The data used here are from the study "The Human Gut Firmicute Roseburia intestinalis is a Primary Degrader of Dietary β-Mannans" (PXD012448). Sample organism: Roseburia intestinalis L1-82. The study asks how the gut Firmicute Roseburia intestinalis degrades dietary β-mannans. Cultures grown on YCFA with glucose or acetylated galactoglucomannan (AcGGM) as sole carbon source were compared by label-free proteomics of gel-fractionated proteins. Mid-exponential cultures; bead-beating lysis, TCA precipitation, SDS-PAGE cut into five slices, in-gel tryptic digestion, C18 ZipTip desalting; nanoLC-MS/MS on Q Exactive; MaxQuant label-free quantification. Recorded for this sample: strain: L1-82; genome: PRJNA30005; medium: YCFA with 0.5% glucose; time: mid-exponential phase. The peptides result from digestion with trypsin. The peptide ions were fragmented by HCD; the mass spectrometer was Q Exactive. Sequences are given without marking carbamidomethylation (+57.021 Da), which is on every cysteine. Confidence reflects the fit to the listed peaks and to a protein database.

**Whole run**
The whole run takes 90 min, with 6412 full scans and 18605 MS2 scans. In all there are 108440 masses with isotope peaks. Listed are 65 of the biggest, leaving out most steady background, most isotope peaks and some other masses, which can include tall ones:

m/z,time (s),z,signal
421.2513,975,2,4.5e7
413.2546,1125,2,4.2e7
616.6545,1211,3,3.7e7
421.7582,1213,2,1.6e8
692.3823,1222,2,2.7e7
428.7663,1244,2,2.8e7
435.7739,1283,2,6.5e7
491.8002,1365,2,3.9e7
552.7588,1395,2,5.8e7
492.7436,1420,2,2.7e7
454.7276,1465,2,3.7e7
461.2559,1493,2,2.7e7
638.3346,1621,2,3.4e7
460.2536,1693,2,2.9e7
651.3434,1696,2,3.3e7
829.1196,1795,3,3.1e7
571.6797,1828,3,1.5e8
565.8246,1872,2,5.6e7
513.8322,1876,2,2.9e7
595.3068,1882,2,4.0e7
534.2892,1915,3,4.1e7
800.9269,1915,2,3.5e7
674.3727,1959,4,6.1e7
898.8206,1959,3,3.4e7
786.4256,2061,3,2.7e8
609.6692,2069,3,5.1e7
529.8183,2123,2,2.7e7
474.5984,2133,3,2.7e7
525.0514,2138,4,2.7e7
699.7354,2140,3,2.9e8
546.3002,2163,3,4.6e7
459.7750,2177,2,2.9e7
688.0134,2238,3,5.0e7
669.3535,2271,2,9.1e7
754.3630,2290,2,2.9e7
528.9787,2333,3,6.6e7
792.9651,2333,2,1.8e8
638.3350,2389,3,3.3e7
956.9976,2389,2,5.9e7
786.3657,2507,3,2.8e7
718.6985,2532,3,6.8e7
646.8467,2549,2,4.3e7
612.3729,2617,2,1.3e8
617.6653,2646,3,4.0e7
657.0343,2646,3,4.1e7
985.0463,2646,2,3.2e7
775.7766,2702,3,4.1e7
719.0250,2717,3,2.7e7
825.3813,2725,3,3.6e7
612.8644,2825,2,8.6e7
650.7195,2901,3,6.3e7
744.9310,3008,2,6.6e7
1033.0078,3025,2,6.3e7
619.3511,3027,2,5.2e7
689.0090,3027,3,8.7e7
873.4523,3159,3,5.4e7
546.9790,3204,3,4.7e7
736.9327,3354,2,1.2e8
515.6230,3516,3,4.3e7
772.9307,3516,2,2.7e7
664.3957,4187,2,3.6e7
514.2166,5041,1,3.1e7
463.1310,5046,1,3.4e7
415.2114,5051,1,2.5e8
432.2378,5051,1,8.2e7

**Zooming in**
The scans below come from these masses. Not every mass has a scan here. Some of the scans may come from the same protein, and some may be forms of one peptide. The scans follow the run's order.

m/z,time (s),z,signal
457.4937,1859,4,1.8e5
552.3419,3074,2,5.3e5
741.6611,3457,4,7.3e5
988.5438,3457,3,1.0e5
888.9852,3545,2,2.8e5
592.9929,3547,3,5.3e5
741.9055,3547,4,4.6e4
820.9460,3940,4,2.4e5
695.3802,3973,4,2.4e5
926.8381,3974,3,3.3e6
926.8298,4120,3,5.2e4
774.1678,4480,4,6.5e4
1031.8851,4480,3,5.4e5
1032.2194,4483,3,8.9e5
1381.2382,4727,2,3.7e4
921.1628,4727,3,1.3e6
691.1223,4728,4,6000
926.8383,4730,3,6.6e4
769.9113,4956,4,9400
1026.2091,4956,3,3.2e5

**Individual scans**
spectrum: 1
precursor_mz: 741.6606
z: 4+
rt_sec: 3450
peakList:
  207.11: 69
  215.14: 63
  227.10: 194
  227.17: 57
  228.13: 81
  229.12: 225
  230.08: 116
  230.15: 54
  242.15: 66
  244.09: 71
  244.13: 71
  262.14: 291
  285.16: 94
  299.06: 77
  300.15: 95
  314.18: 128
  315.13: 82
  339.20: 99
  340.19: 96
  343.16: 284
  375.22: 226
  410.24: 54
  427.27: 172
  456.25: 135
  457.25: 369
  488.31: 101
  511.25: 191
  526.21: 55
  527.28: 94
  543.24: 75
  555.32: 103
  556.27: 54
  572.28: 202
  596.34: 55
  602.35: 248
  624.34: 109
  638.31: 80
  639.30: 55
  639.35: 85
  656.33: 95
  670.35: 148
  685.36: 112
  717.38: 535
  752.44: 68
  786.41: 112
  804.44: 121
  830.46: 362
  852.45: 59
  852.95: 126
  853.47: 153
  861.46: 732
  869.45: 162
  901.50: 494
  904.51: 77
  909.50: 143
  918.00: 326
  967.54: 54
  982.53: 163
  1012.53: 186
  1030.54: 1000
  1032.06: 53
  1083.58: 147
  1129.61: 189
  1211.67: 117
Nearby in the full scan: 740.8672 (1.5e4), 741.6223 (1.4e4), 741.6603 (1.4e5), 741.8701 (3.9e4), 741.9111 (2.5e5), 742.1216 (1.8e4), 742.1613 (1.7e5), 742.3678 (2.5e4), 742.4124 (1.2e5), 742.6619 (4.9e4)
Identified fragments: {"262.14": "y2 +DK", "375.22": "y3 +I", "488.31": "y4 +L", "602.35": "y5 +N", "717.38": "y6 +D", "830.46": "y7 +I", "901.50": "y8 +A", "1030.54": "y9 +E", "1129.61": "y10 +V", "314.18": "b3 +GKQ", "427.27": "b4 +L", "555.32": "b6 +GA", "670.35": "b7 +D", "869.45": "b9 +AQ", "982.53": "b10 +L", "1083.58": "b11 +T", "1211.67": "b12 +K", "804.44": "b16(2+)", "861.46": "b17(2+) +N", "918.00": "b18(2+) +L", "967.54": "b19(2+) +V", "1032.06": "b20(2+) +E", "244.13": "y2-H2O", "1012.53": "y9-H2O", "410.24": "b4-NH3", "852.45": "b17-H2O(2+)", "852.95": "b17-NH3(2+)", "909.50": "b18-NH3(2+)", "215.14": "internal LT", "227.10": "internal PE", "227.17": "internal LI", "228.13": "internal NL", "229.12": "internal VE", "230.08": "internal DN", "230.15": "internal TK", "242.15": "internal QL", "244.09": "internal GAD", "285.16": "internal IGN", "300.15": "internal EIG", "315.13": "internal DAQ", "340.19": "internal PEI", "343.16": "internal IDN", "456.25": "internal TKPE", "511.25": "internal PEIGN", "624.34": "internal PEIGNL"}
Candidate: GKQLGADAQLTKPEIGNLVEAIDNLIDK, 0.99

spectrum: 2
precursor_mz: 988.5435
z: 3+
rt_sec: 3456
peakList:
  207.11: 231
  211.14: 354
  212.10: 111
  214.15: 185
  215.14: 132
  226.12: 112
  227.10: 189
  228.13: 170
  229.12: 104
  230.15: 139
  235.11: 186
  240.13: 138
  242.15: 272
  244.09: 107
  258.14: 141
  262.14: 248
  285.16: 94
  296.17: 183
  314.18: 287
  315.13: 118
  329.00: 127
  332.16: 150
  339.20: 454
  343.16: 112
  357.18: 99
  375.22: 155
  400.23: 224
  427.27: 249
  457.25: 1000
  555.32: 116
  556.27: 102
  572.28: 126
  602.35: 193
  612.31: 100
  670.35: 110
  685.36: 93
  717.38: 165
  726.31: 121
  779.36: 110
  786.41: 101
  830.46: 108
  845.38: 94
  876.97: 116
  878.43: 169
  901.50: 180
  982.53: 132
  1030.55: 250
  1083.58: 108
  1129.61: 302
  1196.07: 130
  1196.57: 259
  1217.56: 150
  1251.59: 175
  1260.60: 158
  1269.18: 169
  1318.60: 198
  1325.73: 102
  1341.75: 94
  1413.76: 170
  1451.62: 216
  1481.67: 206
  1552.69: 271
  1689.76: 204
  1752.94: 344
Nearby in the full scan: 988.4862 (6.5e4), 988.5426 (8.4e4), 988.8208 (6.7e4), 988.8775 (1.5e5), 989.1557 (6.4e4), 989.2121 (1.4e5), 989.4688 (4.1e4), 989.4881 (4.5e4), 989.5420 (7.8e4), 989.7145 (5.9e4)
Same neutral mass as scan 1, in a different charge state and at about the same time. Shared peaks include scan 1's y2, y3, y5, y6, y7, y8, y9 and y10.
Identified fragments: {"262.14": "y2 +DK", "375.22": "y3 +I", "602.35": "y5 +NL", "717.38": "y6 +D", "830.46": "y7 +I", "901.50": "y8 +A", "1030.55": "y9 +E", "1129.61": "y10 +V", "1413.76": "y13 +GNL", "1752.94": "y16 +PEI", "876.97": "y16(2+)", "1269.18": "y24(2+)", "1325.73": "y25(2+) +L", "314.18": "b3 +GKQ", "427.27": "b4 +L", "555.32": "b6 +GA", "670.35": "b7 +D", "982.53": "b10 +AQL", "1083.58": "b11 +T", "296.17": "b3-H2O", "242.15": "internal LGA", "244.09": "internal GAD", "285.16": "internal IGN", "315.13": "internal DAQ", "343.16": "internal IDN", "357.18": "internal LGAD"}
Candidate: GKQLGADAQLTKPEIGNLVEAIDNLIDK, 0.99
Looks chimeric with: YAPIQSGIMVTIHAYTGDQMTLDGPQR, 3+, precursor 988.49. Ions: b2 235.11, b3 332.16, y3 400.23, y4 457.25, y5 572.28, y6 685.36, y7 786.41, y11 1217.56, y12 1318.60, y13 1481.67, y15 1689.76

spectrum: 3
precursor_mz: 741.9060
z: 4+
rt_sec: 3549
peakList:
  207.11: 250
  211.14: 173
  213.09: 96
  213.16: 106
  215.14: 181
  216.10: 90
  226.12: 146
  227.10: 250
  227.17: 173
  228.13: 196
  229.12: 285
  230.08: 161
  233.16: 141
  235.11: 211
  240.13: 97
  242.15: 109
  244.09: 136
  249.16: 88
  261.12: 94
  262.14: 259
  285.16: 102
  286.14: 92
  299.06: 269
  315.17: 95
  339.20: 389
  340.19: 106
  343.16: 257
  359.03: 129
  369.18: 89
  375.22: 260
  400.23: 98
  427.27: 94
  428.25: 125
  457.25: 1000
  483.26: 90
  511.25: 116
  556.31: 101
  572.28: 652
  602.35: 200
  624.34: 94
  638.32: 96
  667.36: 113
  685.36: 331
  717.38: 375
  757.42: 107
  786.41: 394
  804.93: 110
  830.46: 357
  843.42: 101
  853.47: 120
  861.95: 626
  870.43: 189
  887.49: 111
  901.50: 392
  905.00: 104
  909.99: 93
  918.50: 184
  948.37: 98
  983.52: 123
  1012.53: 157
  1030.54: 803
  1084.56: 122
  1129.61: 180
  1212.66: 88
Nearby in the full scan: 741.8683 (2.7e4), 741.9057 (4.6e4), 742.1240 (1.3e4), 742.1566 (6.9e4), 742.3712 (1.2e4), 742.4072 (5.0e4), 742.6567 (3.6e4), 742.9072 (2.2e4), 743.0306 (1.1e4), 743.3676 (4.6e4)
Relative to scan 1, this peptide measures about 0.98 Da heavier. Shared peaks include that scan's y2, y3, y5, y6, y7, y8, y9 and y10. Shifted by that mass: scan 1's b3 to 315.17, b4 to 428.25, b6 to 556.31, b9 to 870.43, b10 to 983.52.
Identified fragments: {"262.14": "y2 +DK", "375.22": "y3 +I", "602.35": "y5 +NL", "717.38": "y6 +D", "830.46": "y7 +I", "901.50": "y8 +A", "1030.54": "y9 +E", "1129.61": "y10 +V", "315.17": "b3 +GKQ(+0.98)", "428.25": "b4 +L", "556.31": "b6 +GA", "870.43": "b9 +DAQ", "983.52": "b10 +L", "1084.56": "b11 +T", "1212.66": "b12 +K", "804.93": "b16(2+)", "861.95": "b17(2+) +N", "918.50": "b18(2+) +L", "1012.53": "y9-H2O", "483.26": "b10-H2O(2+)", "909.99": "b18-NH3(2+)", "242.15": "internal LGA", "244.09": "internal GAD", "285.16": "internal IGN", "340.19": "internal PEI", "343.16": "internal IDN", "511.25": "internal PEIGN", "624.34": "internal PEIGNL"}
Candidate: GKQ(+0.98)LGADAQLTKPEIGNLVEAIDNLIDK, 0.95

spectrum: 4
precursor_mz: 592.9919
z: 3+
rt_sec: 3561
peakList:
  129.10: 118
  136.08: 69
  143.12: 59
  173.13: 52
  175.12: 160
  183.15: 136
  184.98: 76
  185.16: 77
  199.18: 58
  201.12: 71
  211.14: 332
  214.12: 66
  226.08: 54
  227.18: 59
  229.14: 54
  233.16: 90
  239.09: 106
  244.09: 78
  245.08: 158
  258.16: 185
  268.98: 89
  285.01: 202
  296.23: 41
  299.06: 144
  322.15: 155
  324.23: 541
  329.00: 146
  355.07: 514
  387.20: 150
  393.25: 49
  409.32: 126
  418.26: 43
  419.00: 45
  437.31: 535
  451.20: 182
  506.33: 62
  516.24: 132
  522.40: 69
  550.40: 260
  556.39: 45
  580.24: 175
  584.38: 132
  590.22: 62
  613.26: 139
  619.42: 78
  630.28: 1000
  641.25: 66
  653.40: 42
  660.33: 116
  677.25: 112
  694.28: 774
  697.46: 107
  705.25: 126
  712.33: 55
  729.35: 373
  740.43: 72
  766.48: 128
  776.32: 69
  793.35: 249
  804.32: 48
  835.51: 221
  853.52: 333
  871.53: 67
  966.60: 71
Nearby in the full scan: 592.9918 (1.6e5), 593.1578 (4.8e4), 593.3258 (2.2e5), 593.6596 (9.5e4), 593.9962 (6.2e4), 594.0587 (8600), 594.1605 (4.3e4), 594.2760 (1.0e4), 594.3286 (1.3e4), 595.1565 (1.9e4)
Identified fragments: {"175.12": "y1 +R", "322.15": "y2 +M(+15.99)", "451.20": "y3 +E", "580.24": "y4 +E", "694.28": "y5 +N", "793.35": "y6 +V", "211.14": "b2 +IP", "324.23": "b3 +L", "437.31": "b4 +I", "550.40": "b5 +I", "697.46": "b6 +F", "871.53": "b8 +SS", "258.16": "y2-CH4SO", "387.20": "y3-CH4SO", "516.24": "y4-CH4SO", "630.28": "y5-CH4SO", "677.25": "y5-NH3", "729.35": "y6-CH4SO", "776.32": "y6-NH3", "766.48": "b7-H2O", "853.52": "b8-H2O", "966.60": "b9-H2O", "183.15": "a2", "296.23": "a3", "409.32": "a4", "522.40": "a5", "173.13": "internal SL-CO", "199.18": "internal LI-CO", "201.12": "internal SL", "214.12": "internal VN", "226.08": "internal NE-H2O", "227.18": "internal LI", "244.09": "internal NE", "584.38": "internal PLIIF"}
Candidate: IPLIIFSSLVNEEM(+15.99)R, 0.99

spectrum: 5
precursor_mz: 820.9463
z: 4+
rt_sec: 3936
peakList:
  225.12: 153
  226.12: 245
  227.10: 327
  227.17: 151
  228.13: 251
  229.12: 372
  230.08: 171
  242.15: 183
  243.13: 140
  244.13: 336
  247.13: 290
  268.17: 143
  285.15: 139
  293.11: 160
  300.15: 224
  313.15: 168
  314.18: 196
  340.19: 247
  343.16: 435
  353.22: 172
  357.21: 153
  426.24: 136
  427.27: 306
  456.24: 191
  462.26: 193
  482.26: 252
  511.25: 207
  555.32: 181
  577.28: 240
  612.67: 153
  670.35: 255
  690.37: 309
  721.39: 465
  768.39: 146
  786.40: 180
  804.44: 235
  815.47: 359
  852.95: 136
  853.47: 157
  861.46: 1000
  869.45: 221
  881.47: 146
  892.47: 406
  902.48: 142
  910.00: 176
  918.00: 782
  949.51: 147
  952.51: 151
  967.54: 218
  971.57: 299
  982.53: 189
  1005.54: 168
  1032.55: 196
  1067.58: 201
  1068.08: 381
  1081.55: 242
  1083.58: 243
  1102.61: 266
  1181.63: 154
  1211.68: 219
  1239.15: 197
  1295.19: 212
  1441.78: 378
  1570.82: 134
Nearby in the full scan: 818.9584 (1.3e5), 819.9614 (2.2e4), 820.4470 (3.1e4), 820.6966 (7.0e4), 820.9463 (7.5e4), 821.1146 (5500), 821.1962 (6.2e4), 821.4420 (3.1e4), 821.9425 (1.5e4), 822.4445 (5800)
Identified fragments: {"247.13": "y2 +ID", "462.26": "y4 +KS", "577.28": "y5 +D", "690.37": "y6 +I", "314.18": "b3 +GKQ", "427.27": "b4 +L", "555.32": "b6 +GA", "670.35": "b7 +D", "869.45": "b9 +AQ", "982.53": "b10 +L", "1083.58": "b11 +T", "1211.68": "b12 +K", "804.44": "b16(2+)", "861.46": "b17(2+) +N", "918.00": "b18(2+) +L", "967.54": "b19(2+) +V", "1067.58": "b21(2+) +EA", "1181.63": "b23(2+) +ID", "1295.19": "b25(2+) +NL", "229.12": "y2-H2O", "852.95": "b17-NH3(2+)", "242.15": "internal LGA", "285.15": "internal IGN", "300.15": "internal EIG", "340.19": "internal PEI", "343.16": "internal IDN", "357.21": "internal IDK", "456.24": "internal TKPE", "511.25": "internal PEIGN", "1068.08": "b21(2+) iso1"}
Candidate: GKQLGADAQLTKPEIGNLVEAIDNLIDKSID via the M+2 peak, 0.95

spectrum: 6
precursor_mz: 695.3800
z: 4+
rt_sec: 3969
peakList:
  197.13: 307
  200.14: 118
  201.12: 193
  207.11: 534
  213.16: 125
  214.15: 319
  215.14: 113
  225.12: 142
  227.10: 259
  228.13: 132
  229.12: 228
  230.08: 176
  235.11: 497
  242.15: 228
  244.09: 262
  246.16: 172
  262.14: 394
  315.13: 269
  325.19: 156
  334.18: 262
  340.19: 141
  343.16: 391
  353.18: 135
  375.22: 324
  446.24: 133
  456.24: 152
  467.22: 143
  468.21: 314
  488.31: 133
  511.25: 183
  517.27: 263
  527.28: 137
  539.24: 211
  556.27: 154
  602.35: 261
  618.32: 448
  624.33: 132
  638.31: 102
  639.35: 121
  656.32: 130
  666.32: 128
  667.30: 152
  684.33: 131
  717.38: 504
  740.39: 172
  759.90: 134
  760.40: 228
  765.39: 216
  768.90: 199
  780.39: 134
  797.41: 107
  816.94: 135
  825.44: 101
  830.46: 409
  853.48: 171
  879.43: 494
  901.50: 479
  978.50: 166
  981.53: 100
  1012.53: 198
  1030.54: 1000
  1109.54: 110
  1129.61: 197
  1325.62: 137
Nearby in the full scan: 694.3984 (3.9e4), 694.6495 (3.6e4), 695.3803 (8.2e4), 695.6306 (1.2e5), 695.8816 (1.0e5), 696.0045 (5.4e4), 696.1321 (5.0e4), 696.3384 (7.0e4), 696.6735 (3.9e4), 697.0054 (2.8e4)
Compared with scan 2, this peptide measures about 185.12 Da lighter. Shared peaks include that scan's y2, y3, y5, y6, y7, y8, y9 and y10. Shifted by that mass: that scan's b4 to 242.15 (b2 here), b10 to 797.41 (b8 here).
Identified fragments: {"262.14": "y2 +DK", "375.22": "y3 +I", "488.31": "y4 +L", "602.35": "y5 +N", "717.38": "y6 +D", "830.46": "y7 +I", "901.50": "y8 +A", "1030.54": "y9 +E", "1129.61": "y10 +V", "242.15": "b2 +QL", "556.27": "b6", "684.33": "b7 +Q", "797.41": "b8 +L", "768.90": "b15(2+)", "825.44": "b16(2+) +L", "1012.53": "y9-H2O", "225.12": "b2-NH3", "353.18": "b4-NH3", "467.22": "b5-H2O", "468.21": "b5-NH3", "539.24": "b6-NH3", "666.32": "b7-H2O", "667.30": "b7-NH3", "780.39": "b8-NH3", "618.32": "b12-NH3(2+)", "759.90": "b15-H2O(2+)", "816.94": "b16-NH3(2+)", "214.15": "a2", "197.13": "internal LT-H2O", "200.14": "internal NL-CO", "201.12": "internal VE-CO", "213.16": "internal LV", "215.14": "internal LT", "227.10": "internal PE", "228.13": "internal NL", "229.12": "internal VE", "230.08": "internal DN", "244.09": "internal GAD", "315.13": "internal DAQ", "340.19": "internal PEI", "343.16": "internal IDN", "456.24": "internal TKPE", "511.25": "internal PEIGN", "624.33": "internal PEIGNL", "760.40": "b15-H2O(2+) iso1"}
Candidate: QLGADAQLTKPEIGNLVEAIDNLIDK, 0.99
Looks chimeric with: SFVAGADISEMVNFTAAEAR, 3+, precursor 696.00. Ions: b2 235.11, y2 246.16, b3 334.18, y4 446.24, y5 517.27, y7 765.39, y8 879.43, y9 978.50, y10 1109.54, y12 1325.62

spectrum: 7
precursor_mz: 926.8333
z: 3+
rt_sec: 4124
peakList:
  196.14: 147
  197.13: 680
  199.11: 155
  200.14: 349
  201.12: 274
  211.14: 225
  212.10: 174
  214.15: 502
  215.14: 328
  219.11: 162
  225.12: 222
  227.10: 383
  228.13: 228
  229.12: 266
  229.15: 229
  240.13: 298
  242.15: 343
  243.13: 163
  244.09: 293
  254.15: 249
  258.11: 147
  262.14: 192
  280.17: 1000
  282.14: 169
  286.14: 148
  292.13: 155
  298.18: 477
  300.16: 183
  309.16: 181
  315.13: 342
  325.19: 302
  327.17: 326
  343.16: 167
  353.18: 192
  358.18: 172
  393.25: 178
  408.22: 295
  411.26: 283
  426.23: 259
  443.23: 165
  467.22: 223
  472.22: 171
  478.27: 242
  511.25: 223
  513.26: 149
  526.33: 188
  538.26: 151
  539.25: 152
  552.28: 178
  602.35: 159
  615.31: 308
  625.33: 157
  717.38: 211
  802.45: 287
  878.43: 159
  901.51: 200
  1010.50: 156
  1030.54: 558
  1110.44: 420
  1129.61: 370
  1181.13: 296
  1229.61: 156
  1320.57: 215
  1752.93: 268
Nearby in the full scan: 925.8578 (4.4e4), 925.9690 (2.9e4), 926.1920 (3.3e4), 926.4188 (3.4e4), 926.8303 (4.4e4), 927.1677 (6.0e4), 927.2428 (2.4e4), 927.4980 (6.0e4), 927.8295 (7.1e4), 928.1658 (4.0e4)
Same neutral mass as scan 6, in a different charge state, but 3 min later. The peaks in common include scan 6's b2, y2, y5, y6, y8, y9 and y10.
Identified fragments: {"262.14": "y2 +DK", "602.35": "y5 +NLI", "717.38": "y6 +D", "901.51": "y8 +AI", "1030.54": "y9 +E", "1129.61": "y10 +V", "1752.93": "y16", "242.15": "b2 +QL", "225.12": "b2-NH3", "282.14": "b3-NH3", "353.18": "b4-NH3", "467.22": "b5-H2O", "538.26": "b6-H2O", "539.25": "b6-NH3", "214.15": "a2", "244.09": "internal GAD", "258.11": "internal ADA", "300.16": "internal EIG", "315.13": "internal DAQ", "343.16": "internal IDN", "511.25": "internal PEIGN"}
Candidate: QLGADAQLTKPEIGNLVEAIDNLIDK, 0.90

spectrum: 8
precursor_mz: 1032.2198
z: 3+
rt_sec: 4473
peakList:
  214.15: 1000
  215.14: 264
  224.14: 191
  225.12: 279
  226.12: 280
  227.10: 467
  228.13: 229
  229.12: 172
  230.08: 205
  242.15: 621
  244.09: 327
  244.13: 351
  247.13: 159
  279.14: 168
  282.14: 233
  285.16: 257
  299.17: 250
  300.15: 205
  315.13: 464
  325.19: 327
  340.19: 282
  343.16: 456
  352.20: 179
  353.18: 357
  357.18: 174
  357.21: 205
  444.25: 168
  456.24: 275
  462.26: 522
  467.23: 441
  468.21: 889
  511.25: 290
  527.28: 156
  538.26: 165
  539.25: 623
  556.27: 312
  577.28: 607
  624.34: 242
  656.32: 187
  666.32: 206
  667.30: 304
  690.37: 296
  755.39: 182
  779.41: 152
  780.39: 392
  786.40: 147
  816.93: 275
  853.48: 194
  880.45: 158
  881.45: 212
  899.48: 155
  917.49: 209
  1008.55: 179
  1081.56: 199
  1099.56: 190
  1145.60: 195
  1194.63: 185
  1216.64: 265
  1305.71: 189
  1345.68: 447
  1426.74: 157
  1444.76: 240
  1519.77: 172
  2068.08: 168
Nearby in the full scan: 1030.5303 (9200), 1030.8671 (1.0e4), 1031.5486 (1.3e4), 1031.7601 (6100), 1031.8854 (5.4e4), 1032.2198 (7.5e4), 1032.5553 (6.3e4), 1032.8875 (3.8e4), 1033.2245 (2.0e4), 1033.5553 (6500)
Identified fragments: {"247.13": "y2 +ID", "462.26": "y4 +KS", "577.28": "y5 +D", "690.37": "y6 +I", "917.49": "y8 +NL", "1145.60": "y10 +ID", "1216.64": "y11 +A", "1345.68": "y12 +E", "1444.76": "y13 +V", "2068.08": "y19", "1426.74": "y27(2+)", "242.15": "b2 +QL", "299.17": "b3 +G", "556.27": "b6 +ADA", "229.12": "y2-H2O", "444.25": "y4-H2O", "899.48": "y8-H2O", "224.14": "b2-H2O", "225.12": "b2-NH3", "282.14": "b3-NH3", "352.20": "b4-H2O", "353.18": "b4-NH3", "467.23": "b5-H2O", "468.21": "b5-NH3", "538.26": "b6-H2O", "539.25": "b6-NH3", "666.32": "b7-H2O", "667.30": "b7-NH3", "780.39": "b8-NH3", "880.45": "b9-H2O", "1008.55": "b10-H2O", "1519.77": "b15-NH3", "816.93": "b16-NH3(2+)", "214.15": "a2", "215.14": "internal LT", "227.10": "internal PE", "228.13": "internal NL", "230.08": "internal DN", "244.09": "internal GAD", "244.13": "internal DK", "285.16": "internal IGN", "300.15": "internal EIG", "315.13": "internal DAQ", "340.19": "internal PEI", "343.16": "internal IDN", "357.18": "internal LGAD", "357.21": "internal IDK", "456.24": "internal TKPE", "511.25": "internal PEIGN", "624.34": "internal PEIGNL"}
Candidate: QLGADAQLTKPEIGNLVEAIDNLIDKSID via the M+1 peak, 0.98

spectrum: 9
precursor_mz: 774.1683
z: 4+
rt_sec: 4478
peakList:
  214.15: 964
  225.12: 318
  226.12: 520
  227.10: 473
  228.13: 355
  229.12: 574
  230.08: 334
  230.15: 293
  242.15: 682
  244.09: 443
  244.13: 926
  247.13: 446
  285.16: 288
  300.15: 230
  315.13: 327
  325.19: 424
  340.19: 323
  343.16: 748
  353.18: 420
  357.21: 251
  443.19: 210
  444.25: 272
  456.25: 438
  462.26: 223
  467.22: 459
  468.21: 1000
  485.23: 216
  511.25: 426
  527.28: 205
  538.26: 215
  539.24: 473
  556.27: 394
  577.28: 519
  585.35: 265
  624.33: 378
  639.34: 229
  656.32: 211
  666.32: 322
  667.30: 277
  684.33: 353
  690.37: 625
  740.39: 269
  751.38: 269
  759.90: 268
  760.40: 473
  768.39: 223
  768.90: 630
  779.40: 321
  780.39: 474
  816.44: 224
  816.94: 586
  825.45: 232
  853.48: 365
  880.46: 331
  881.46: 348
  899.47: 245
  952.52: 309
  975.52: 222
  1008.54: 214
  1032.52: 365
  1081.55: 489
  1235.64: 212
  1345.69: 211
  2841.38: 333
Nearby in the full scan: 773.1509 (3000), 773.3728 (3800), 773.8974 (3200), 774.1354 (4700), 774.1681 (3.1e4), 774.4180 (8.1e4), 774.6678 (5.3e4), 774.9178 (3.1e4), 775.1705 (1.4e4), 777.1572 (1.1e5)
Compared with scan 6, this peptide measures about 315.15 Da heavier. The peaks in common include that scan's b2, b6, b7, b15(2+) and b16(2+). Moved by the same mass: that scan's y2 to 577.28 (y5 here), y3 to 690.37 (y6 here), y6 to 1032.52 (y9 here), y9 to 1345.69 (y12 here).
Identified fragments: {"247.13": "y2 +ID", "462.26": "y4 +KS", "577.28": "y5 +D", "690.37": "y6 +I", "1032.52": "y9 +DNL", "1345.69": "y12 +EAI", "242.15": "b2 +QL", "485.23": "b5 +GAD", "556.27": "b6 +A", "684.33": "b7 +Q", "768.90": "b15(2+)", "825.45": "b16(2+) +L", "229.12": "y2-H2O", "444.25": "y4-H2O", "899.47": "y8-H2O", "225.12": "b2-NH3", "353.18": "b4-NH3", "467.22": "b5-H2O", "468.21": "b5-NH3", "538.26": "b6-H2O", "539.24": "b6-NH3", "666.32": "b7-H2O", "667.30": "b7-NH3", "779.40": "b8-H2O", "780.39": "b8-NH3", "880.46": "b9-H2O", "1008.54": "b10-H2O", "759.90": "b15-H2O(2+)", "760.40": "b15-NH3(2+)", "816.44": "b16-H2O(2+)", "816.94": "b16-NH3(2+)", "214.15": "a2", "227.10": "internal PE", "228.13": "internal NL", "230.08": "internal DN", "230.15": "internal TK", "244.09": "internal GAD", "244.13": "internal DK", "285.16": "internal IGN", "300.15": "internal EIG", "315.13": "internal DAQ", "340.19": "internal PEI", "343.16": "internal IDN", "357.21": "internal IDK", "456.25": "internal TKPE", "511.25": "internal PEIGN", "624.33": "internal PEIGNL", "881.46": "b9-H2O iso1"}
Candidate: QLGADAQLTKPEIGNLVEAIDNLIDKSID, 0.90

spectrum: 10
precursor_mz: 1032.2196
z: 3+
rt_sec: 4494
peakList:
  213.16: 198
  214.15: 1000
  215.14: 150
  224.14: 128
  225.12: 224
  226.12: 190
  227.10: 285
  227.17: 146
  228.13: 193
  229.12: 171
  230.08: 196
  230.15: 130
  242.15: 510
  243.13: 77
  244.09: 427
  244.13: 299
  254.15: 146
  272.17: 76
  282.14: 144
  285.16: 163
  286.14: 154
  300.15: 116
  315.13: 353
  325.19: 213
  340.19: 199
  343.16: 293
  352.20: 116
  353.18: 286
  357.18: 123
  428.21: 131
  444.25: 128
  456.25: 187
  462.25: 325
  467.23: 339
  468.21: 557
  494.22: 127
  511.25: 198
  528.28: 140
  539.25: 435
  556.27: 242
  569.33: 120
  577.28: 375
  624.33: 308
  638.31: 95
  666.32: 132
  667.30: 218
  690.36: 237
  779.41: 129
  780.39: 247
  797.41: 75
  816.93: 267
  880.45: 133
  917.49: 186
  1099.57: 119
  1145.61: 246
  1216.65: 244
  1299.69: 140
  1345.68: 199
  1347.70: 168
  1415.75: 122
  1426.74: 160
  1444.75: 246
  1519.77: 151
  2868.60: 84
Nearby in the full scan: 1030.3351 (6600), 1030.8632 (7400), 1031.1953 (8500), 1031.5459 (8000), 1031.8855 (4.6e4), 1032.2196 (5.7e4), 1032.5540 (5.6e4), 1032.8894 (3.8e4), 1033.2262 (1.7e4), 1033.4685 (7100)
Identified fragments: {"462.25": "y4", "577.28": "y5 +D", "690.36": "y6 +I", "917.49": "y8 +NL", "1145.61": "y10 +ID", "1216.65": "y11 +A", "1345.68": "y12 +E", "1444.75": "y13 +V", "1426.74": "y27(2+)", "242.15": "b2 +QL", "556.27": "b6", "797.41": "b8 +QL", "229.12": "y2-H2O", "444.25": "y4-H2O", "224.14": "b2-H2O", "225.12": "b2-NH3", "282.14": "b3-NH3", "352.20": "b4-H2O", "353.18": "b4-NH3", "467.23": "b5-H2O", "468.21": "b5-NH3", "539.25": "b6-NH3", "666.32": "b7-H2O", "667.30": "b7-NH3", "779.41": "b8-H2O", "780.39": "b8-NH3", "880.45": "b9-H2O", "1519.77": "b15-NH3", "816.93": "b16-NH3(2+)", "1415.75": "b27-NH3(2+)", "214.15": "a2", "528.28": "a6", "213.16": "internal LV", "215.14": "internal LT", "227.10": "internal PE", "227.17": "internal LI", "228.13": "internal NL", "230.08": "internal DN", "230.15": "internal TK", "243.13": "internal EI", "244.09": "internal GAD", "244.13": "internal DK", "285.16": "internal IGN", "300.15": "internal EIG", "315.13": "internal DAQ", "340.19": "internal PEI", "343.16": "internal IDN", "357.18": "internal LGAD", "428.21": "internal DAQL", "456.25": "internal TKPE", "511.25": "internal PEIGN", "624.33": "internal PEIGNL"}
Candidate: QLGADAQLTKPEIGNLVEAIDNLIDKSID via the M+1 peak, 0.90

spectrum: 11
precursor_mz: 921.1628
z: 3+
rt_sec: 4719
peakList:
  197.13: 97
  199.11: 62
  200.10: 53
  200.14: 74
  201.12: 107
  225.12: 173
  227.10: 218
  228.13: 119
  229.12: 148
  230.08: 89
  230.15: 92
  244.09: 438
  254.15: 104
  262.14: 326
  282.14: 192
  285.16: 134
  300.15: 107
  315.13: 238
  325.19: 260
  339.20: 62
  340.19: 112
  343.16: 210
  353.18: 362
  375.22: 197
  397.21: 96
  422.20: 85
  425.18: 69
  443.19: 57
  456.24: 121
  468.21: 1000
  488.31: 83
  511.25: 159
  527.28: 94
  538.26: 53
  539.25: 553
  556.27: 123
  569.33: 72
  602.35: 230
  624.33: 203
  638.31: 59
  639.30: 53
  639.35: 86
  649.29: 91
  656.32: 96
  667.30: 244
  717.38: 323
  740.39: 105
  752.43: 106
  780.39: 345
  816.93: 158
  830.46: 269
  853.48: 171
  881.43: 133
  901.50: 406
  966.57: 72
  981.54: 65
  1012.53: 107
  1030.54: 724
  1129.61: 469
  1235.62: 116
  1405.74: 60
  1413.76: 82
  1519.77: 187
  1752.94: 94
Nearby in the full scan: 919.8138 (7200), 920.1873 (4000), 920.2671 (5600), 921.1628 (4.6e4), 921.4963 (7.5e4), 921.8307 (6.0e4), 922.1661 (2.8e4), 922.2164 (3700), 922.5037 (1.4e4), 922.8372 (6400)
Against scan 7, the neutral mass is about 17.01 Da lighter. Shared peaks include that scan's y2, y5, y6, y8, y9, y10 and y16.
Identified fragments: {"262.14": "y2 +DK", "375.22": "y3 +I", "488.31": "y4 +L", "602.35": "y5 +N", "717.38": "y6 +D", "830.46": "y7 +I", "901.50": "y8 +A", "1030.54": "y9 +E", "1129.61": "y10 +V", "1413.76": "y13 +GNL", "1752.94": "y16 +PEI", "225.12": "b2 +(-17.03)-QL", "282.14": "b3 +G", "353.18": "b4 +A", "468.21": "b5 +D", "539.25": "b6 +A", "667.30": "b7 +Q", "780.39": "b8 +L", "881.43": "b9 +T", "1235.62": "b12 +KPE", "1405.74": "b14 +IG", "1519.77": "b15 +N", "816.93": "b16(2+) +L", "1012.53": "y9-H2O", "649.29": "b7-H2O", "197.13": "a2", "254.15": "a3", "325.19": "a4", "511.25": "a6", "199.11": "internal PE-CO", "200.10": "internal AQ", "200.14": "internal NL-CO", "201.12": "internal VE-CO", "227.10": "internal PE", "228.13": "internal NL", "229.12": "internal VE", "230.08": "internal DN", "230.15": "internal TK", "244.09": "internal GAD", "285.16": "internal IGN", "300.15": "internal EIG", "315.13": "internal DAQ", "340.19": "internal PEI", "343.16": "internal IDN", "397.21": "internal PEIG", "456.24": "internal TKPE", "624.33": "internal PEIGNL"}
Candidate: (-17.03)-QLGADAQLTKPEIGNLVEAIDNLIDK, 0.99

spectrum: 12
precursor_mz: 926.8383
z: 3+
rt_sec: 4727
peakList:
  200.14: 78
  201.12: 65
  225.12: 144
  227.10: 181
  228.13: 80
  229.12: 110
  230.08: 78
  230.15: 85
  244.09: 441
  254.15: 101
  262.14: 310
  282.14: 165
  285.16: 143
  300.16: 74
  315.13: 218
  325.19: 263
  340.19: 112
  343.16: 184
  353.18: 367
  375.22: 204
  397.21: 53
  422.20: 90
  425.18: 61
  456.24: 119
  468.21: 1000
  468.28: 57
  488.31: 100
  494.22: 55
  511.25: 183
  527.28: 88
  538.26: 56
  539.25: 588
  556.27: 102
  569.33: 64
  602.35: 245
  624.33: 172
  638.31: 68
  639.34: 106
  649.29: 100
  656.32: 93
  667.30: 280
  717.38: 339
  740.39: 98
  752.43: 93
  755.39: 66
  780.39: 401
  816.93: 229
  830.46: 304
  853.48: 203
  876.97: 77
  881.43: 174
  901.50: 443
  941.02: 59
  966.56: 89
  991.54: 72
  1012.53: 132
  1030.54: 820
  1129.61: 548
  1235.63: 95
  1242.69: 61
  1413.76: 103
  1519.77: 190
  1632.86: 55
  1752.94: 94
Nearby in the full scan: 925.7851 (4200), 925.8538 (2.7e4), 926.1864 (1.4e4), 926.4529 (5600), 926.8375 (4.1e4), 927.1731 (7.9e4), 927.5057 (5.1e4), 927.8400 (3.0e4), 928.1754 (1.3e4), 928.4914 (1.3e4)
The same neutral mass as scan 6, in a different charge state, but 13 min later. Recurring here: that scan's y3, y4, y5, y6, y7, y8, y9 and y10.
Identified fragments: {"262.14": "y2 +DK", "375.22": "y3 +I", "488.31": "y4 +L", "602.35": "y5 +N", "717.38": "y6 +D", "830.46": "y7 +I", "901.50": "y8 +A", "1030.54": "y9 +E", "1129.61": "y10 +V", "1242.69": "y11 +L", "1413.76": "y13 +GN", "1752.94": "y16 +PEI", "876.97": "y16(2+)", "941.02": "y17(2+) +K", "991.54": "y18(2+) +T", "556.27": "b6", "1012.53": "y9-H2O", "225.12": "b2-NH3", "282.14": "b3-NH3", "353.18": "b4-NH3", "468.21": "b5-NH3", "538.26": "b6-H2O", "539.25": "b6-NH3", "667.30": "b7-NH3", "780.39": "b8-NH3", "881.43": "b9-NH3", "1235.63": "b12-NH3", "1519.77": "b15-NH3", "1632.86": "b16-NH3", "816.93": "b16-NH3(2+)", "200.14": "internal NL-CO", "201.12": "internal VE-CO", "227.10": "internal PE", "228.13": "internal NL", "229.12": "internal VE", "230.08": "internal DN", "230.15": "internal TK", "244.09": "internal GAD", "285.16": "internal IGN", "300.16": "internal EIG", "315.13": "internal DAQ", "340.19": "internal PEI", "343.16": "internal IDN", "397.21": "internal PEIG", "456.24": "internal TKPE", "468.28": "internal KPEI", "511.25": "internal PEIGN", "624.33": "internal PEIGNL"}
Candidate: QLGADAQLTKPEIGNLVEAIDNLIDK, 0.99

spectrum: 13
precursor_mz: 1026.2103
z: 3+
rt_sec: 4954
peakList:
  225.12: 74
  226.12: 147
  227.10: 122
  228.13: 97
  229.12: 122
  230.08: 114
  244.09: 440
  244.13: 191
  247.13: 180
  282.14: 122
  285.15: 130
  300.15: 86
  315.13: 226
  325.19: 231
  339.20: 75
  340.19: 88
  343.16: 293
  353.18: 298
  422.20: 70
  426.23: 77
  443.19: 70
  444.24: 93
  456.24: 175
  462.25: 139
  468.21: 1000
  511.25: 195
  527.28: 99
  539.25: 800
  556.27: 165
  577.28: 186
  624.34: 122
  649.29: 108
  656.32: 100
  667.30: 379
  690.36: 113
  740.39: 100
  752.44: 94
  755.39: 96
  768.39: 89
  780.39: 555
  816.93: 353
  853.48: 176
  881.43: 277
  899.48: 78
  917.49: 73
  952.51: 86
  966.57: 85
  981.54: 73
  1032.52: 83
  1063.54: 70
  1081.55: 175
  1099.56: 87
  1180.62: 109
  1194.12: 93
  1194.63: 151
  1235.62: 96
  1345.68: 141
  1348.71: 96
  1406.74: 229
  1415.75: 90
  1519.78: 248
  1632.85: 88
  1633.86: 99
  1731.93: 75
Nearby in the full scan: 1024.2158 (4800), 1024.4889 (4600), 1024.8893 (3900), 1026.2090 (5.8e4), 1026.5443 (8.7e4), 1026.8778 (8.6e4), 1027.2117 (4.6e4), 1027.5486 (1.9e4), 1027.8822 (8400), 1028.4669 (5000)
Relative to scan 9, the neutral mass is about 17.04 Da lighter. Shared peaks include scan 9's y2, y4, y5, y6, y9 and y12. Moved by the same mass, divided by the ion's charge: scan 9's b5 to 468.21, b6 to 539.25, b7 to 667.30, b16(2+) to 816.93.
Identified fragments: {"247.13": "y2 +ID", "462.25": "y4 +KS", "577.28": "y5 +D", "690.36": "y6 +I", "917.49": "y8 +NL", "1032.52": "y9 +D", "1345.68": "y12 +EAI", "225.12": "b2 +(-17.03)-QL", "282.14": "b3 +G", "353.18": "b4 +A", "468.21": "b5 +D", "539.25": "b6 +A", "667.30": "b7 +Q", "780.39": "b8 +L", "881.43": "b9 +T", "1235.62": "b12 +KPE", "1348.71": "b13 +I", "1519.78": "b15 +GN", "1632.85": "b16 +L", "816.93": "b16(2+)", "1731.93": "b17 +V", "1194.12": "b23(2+)", "1415.75": "b27(2+)", "229.12": "y2-H2O", "444.24": "y4-H2O", "899.48": "y8-H2O", "649.29": "b7-H2O", "1406.74": "b27-H2O(2+)", "325.19": "a4", "511.25": "a6", "227.10": "internal PE", "228.13": "internal NL", "230.08": "internal DN", "244.09": "internal GAD", "244.13": "internal DK", "285.15": "internal IGN", "300.15": "internal EIG", "315.13": "internal DAQ", "340.19": "internal PEI", "343.16": "internal IDN", "456.24": "internal TKPE", "624.34": "internal PEIGNL", "1194.63": "b23(2+) iso1", "1633.86": "b16 iso1"}
Candidate: (-17.03)-QLGADAQLTKPEIGNLVEAIDNLIDKSID, 0.99

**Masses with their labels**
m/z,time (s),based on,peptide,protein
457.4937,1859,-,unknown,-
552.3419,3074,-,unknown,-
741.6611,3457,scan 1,GKQLGADAQLTKPEIGNLVEAIDNLIDK,cheV
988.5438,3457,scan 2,GKQLGADAQLTKPEIGNLVEAIDNLIDK,cheV
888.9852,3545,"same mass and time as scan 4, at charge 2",IPLIIFSSLVNEEM(+15.99)R,cheV
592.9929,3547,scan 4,IPLIIFSSLVNEEM(+15.99)R,cheV
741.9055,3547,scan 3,GKQ(+0.98)LGADAQLTKPEIGNLVEAIDNLIDK,cheV
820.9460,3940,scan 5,GKQLGADAQLTKPEIGNLVEAIDNLIDKSID via the M+2 peak,cheV
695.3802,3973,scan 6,QLGADAQLTKPEIGNLVEAIDNLIDK,cheV
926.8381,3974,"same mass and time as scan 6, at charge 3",QLGADAQLTKPEIGNLVEAIDNLIDK,cheV
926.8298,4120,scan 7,QLGADAQLTKPEIGNLVEAIDNLIDK,cheV
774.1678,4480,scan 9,QLGADAQLTKPEIGNLVEAIDNLIDKSID,cheV
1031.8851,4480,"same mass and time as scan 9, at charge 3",QLGADAQLTKPEIGNLVEAIDNLIDKSID,cheV
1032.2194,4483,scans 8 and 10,QLGADAQLTKPEIGNLVEAIDNLIDKSID via the M+1 peak,cheV
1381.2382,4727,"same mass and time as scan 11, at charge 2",(-17.03)-QLGADAQLTKPEIGNLVEAIDNLIDK,cheV
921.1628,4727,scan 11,(-17.03)-QLGADAQLTKPEIGNLVEAIDNLIDK,cheV
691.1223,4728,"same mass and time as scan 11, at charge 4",(-17.03)-QLGADAQLTKPEIGNLVEAIDNLIDK,cheV
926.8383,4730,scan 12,QLGADAQLTKPEIGNLVEAIDNLIDK,cheV
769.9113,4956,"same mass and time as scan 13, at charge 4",(-17.03)-QLGADAQLTKPEIGNLVEAIDNLIDKSID,cheV
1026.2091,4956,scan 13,(-17.03)-QLGADAQLTKPEIGNLVEAIDNLIDKSID,cheV

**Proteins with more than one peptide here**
- Scans 1, 2, 3, 4, 5, 6, 7, 8, 9, 10, 11, 12 and 13: 5 peptides of Stage 0 sporulation protein A homolog (cheV, C7G6V9). These scans cover residues 255-269 and 272-302 of its 302 residues.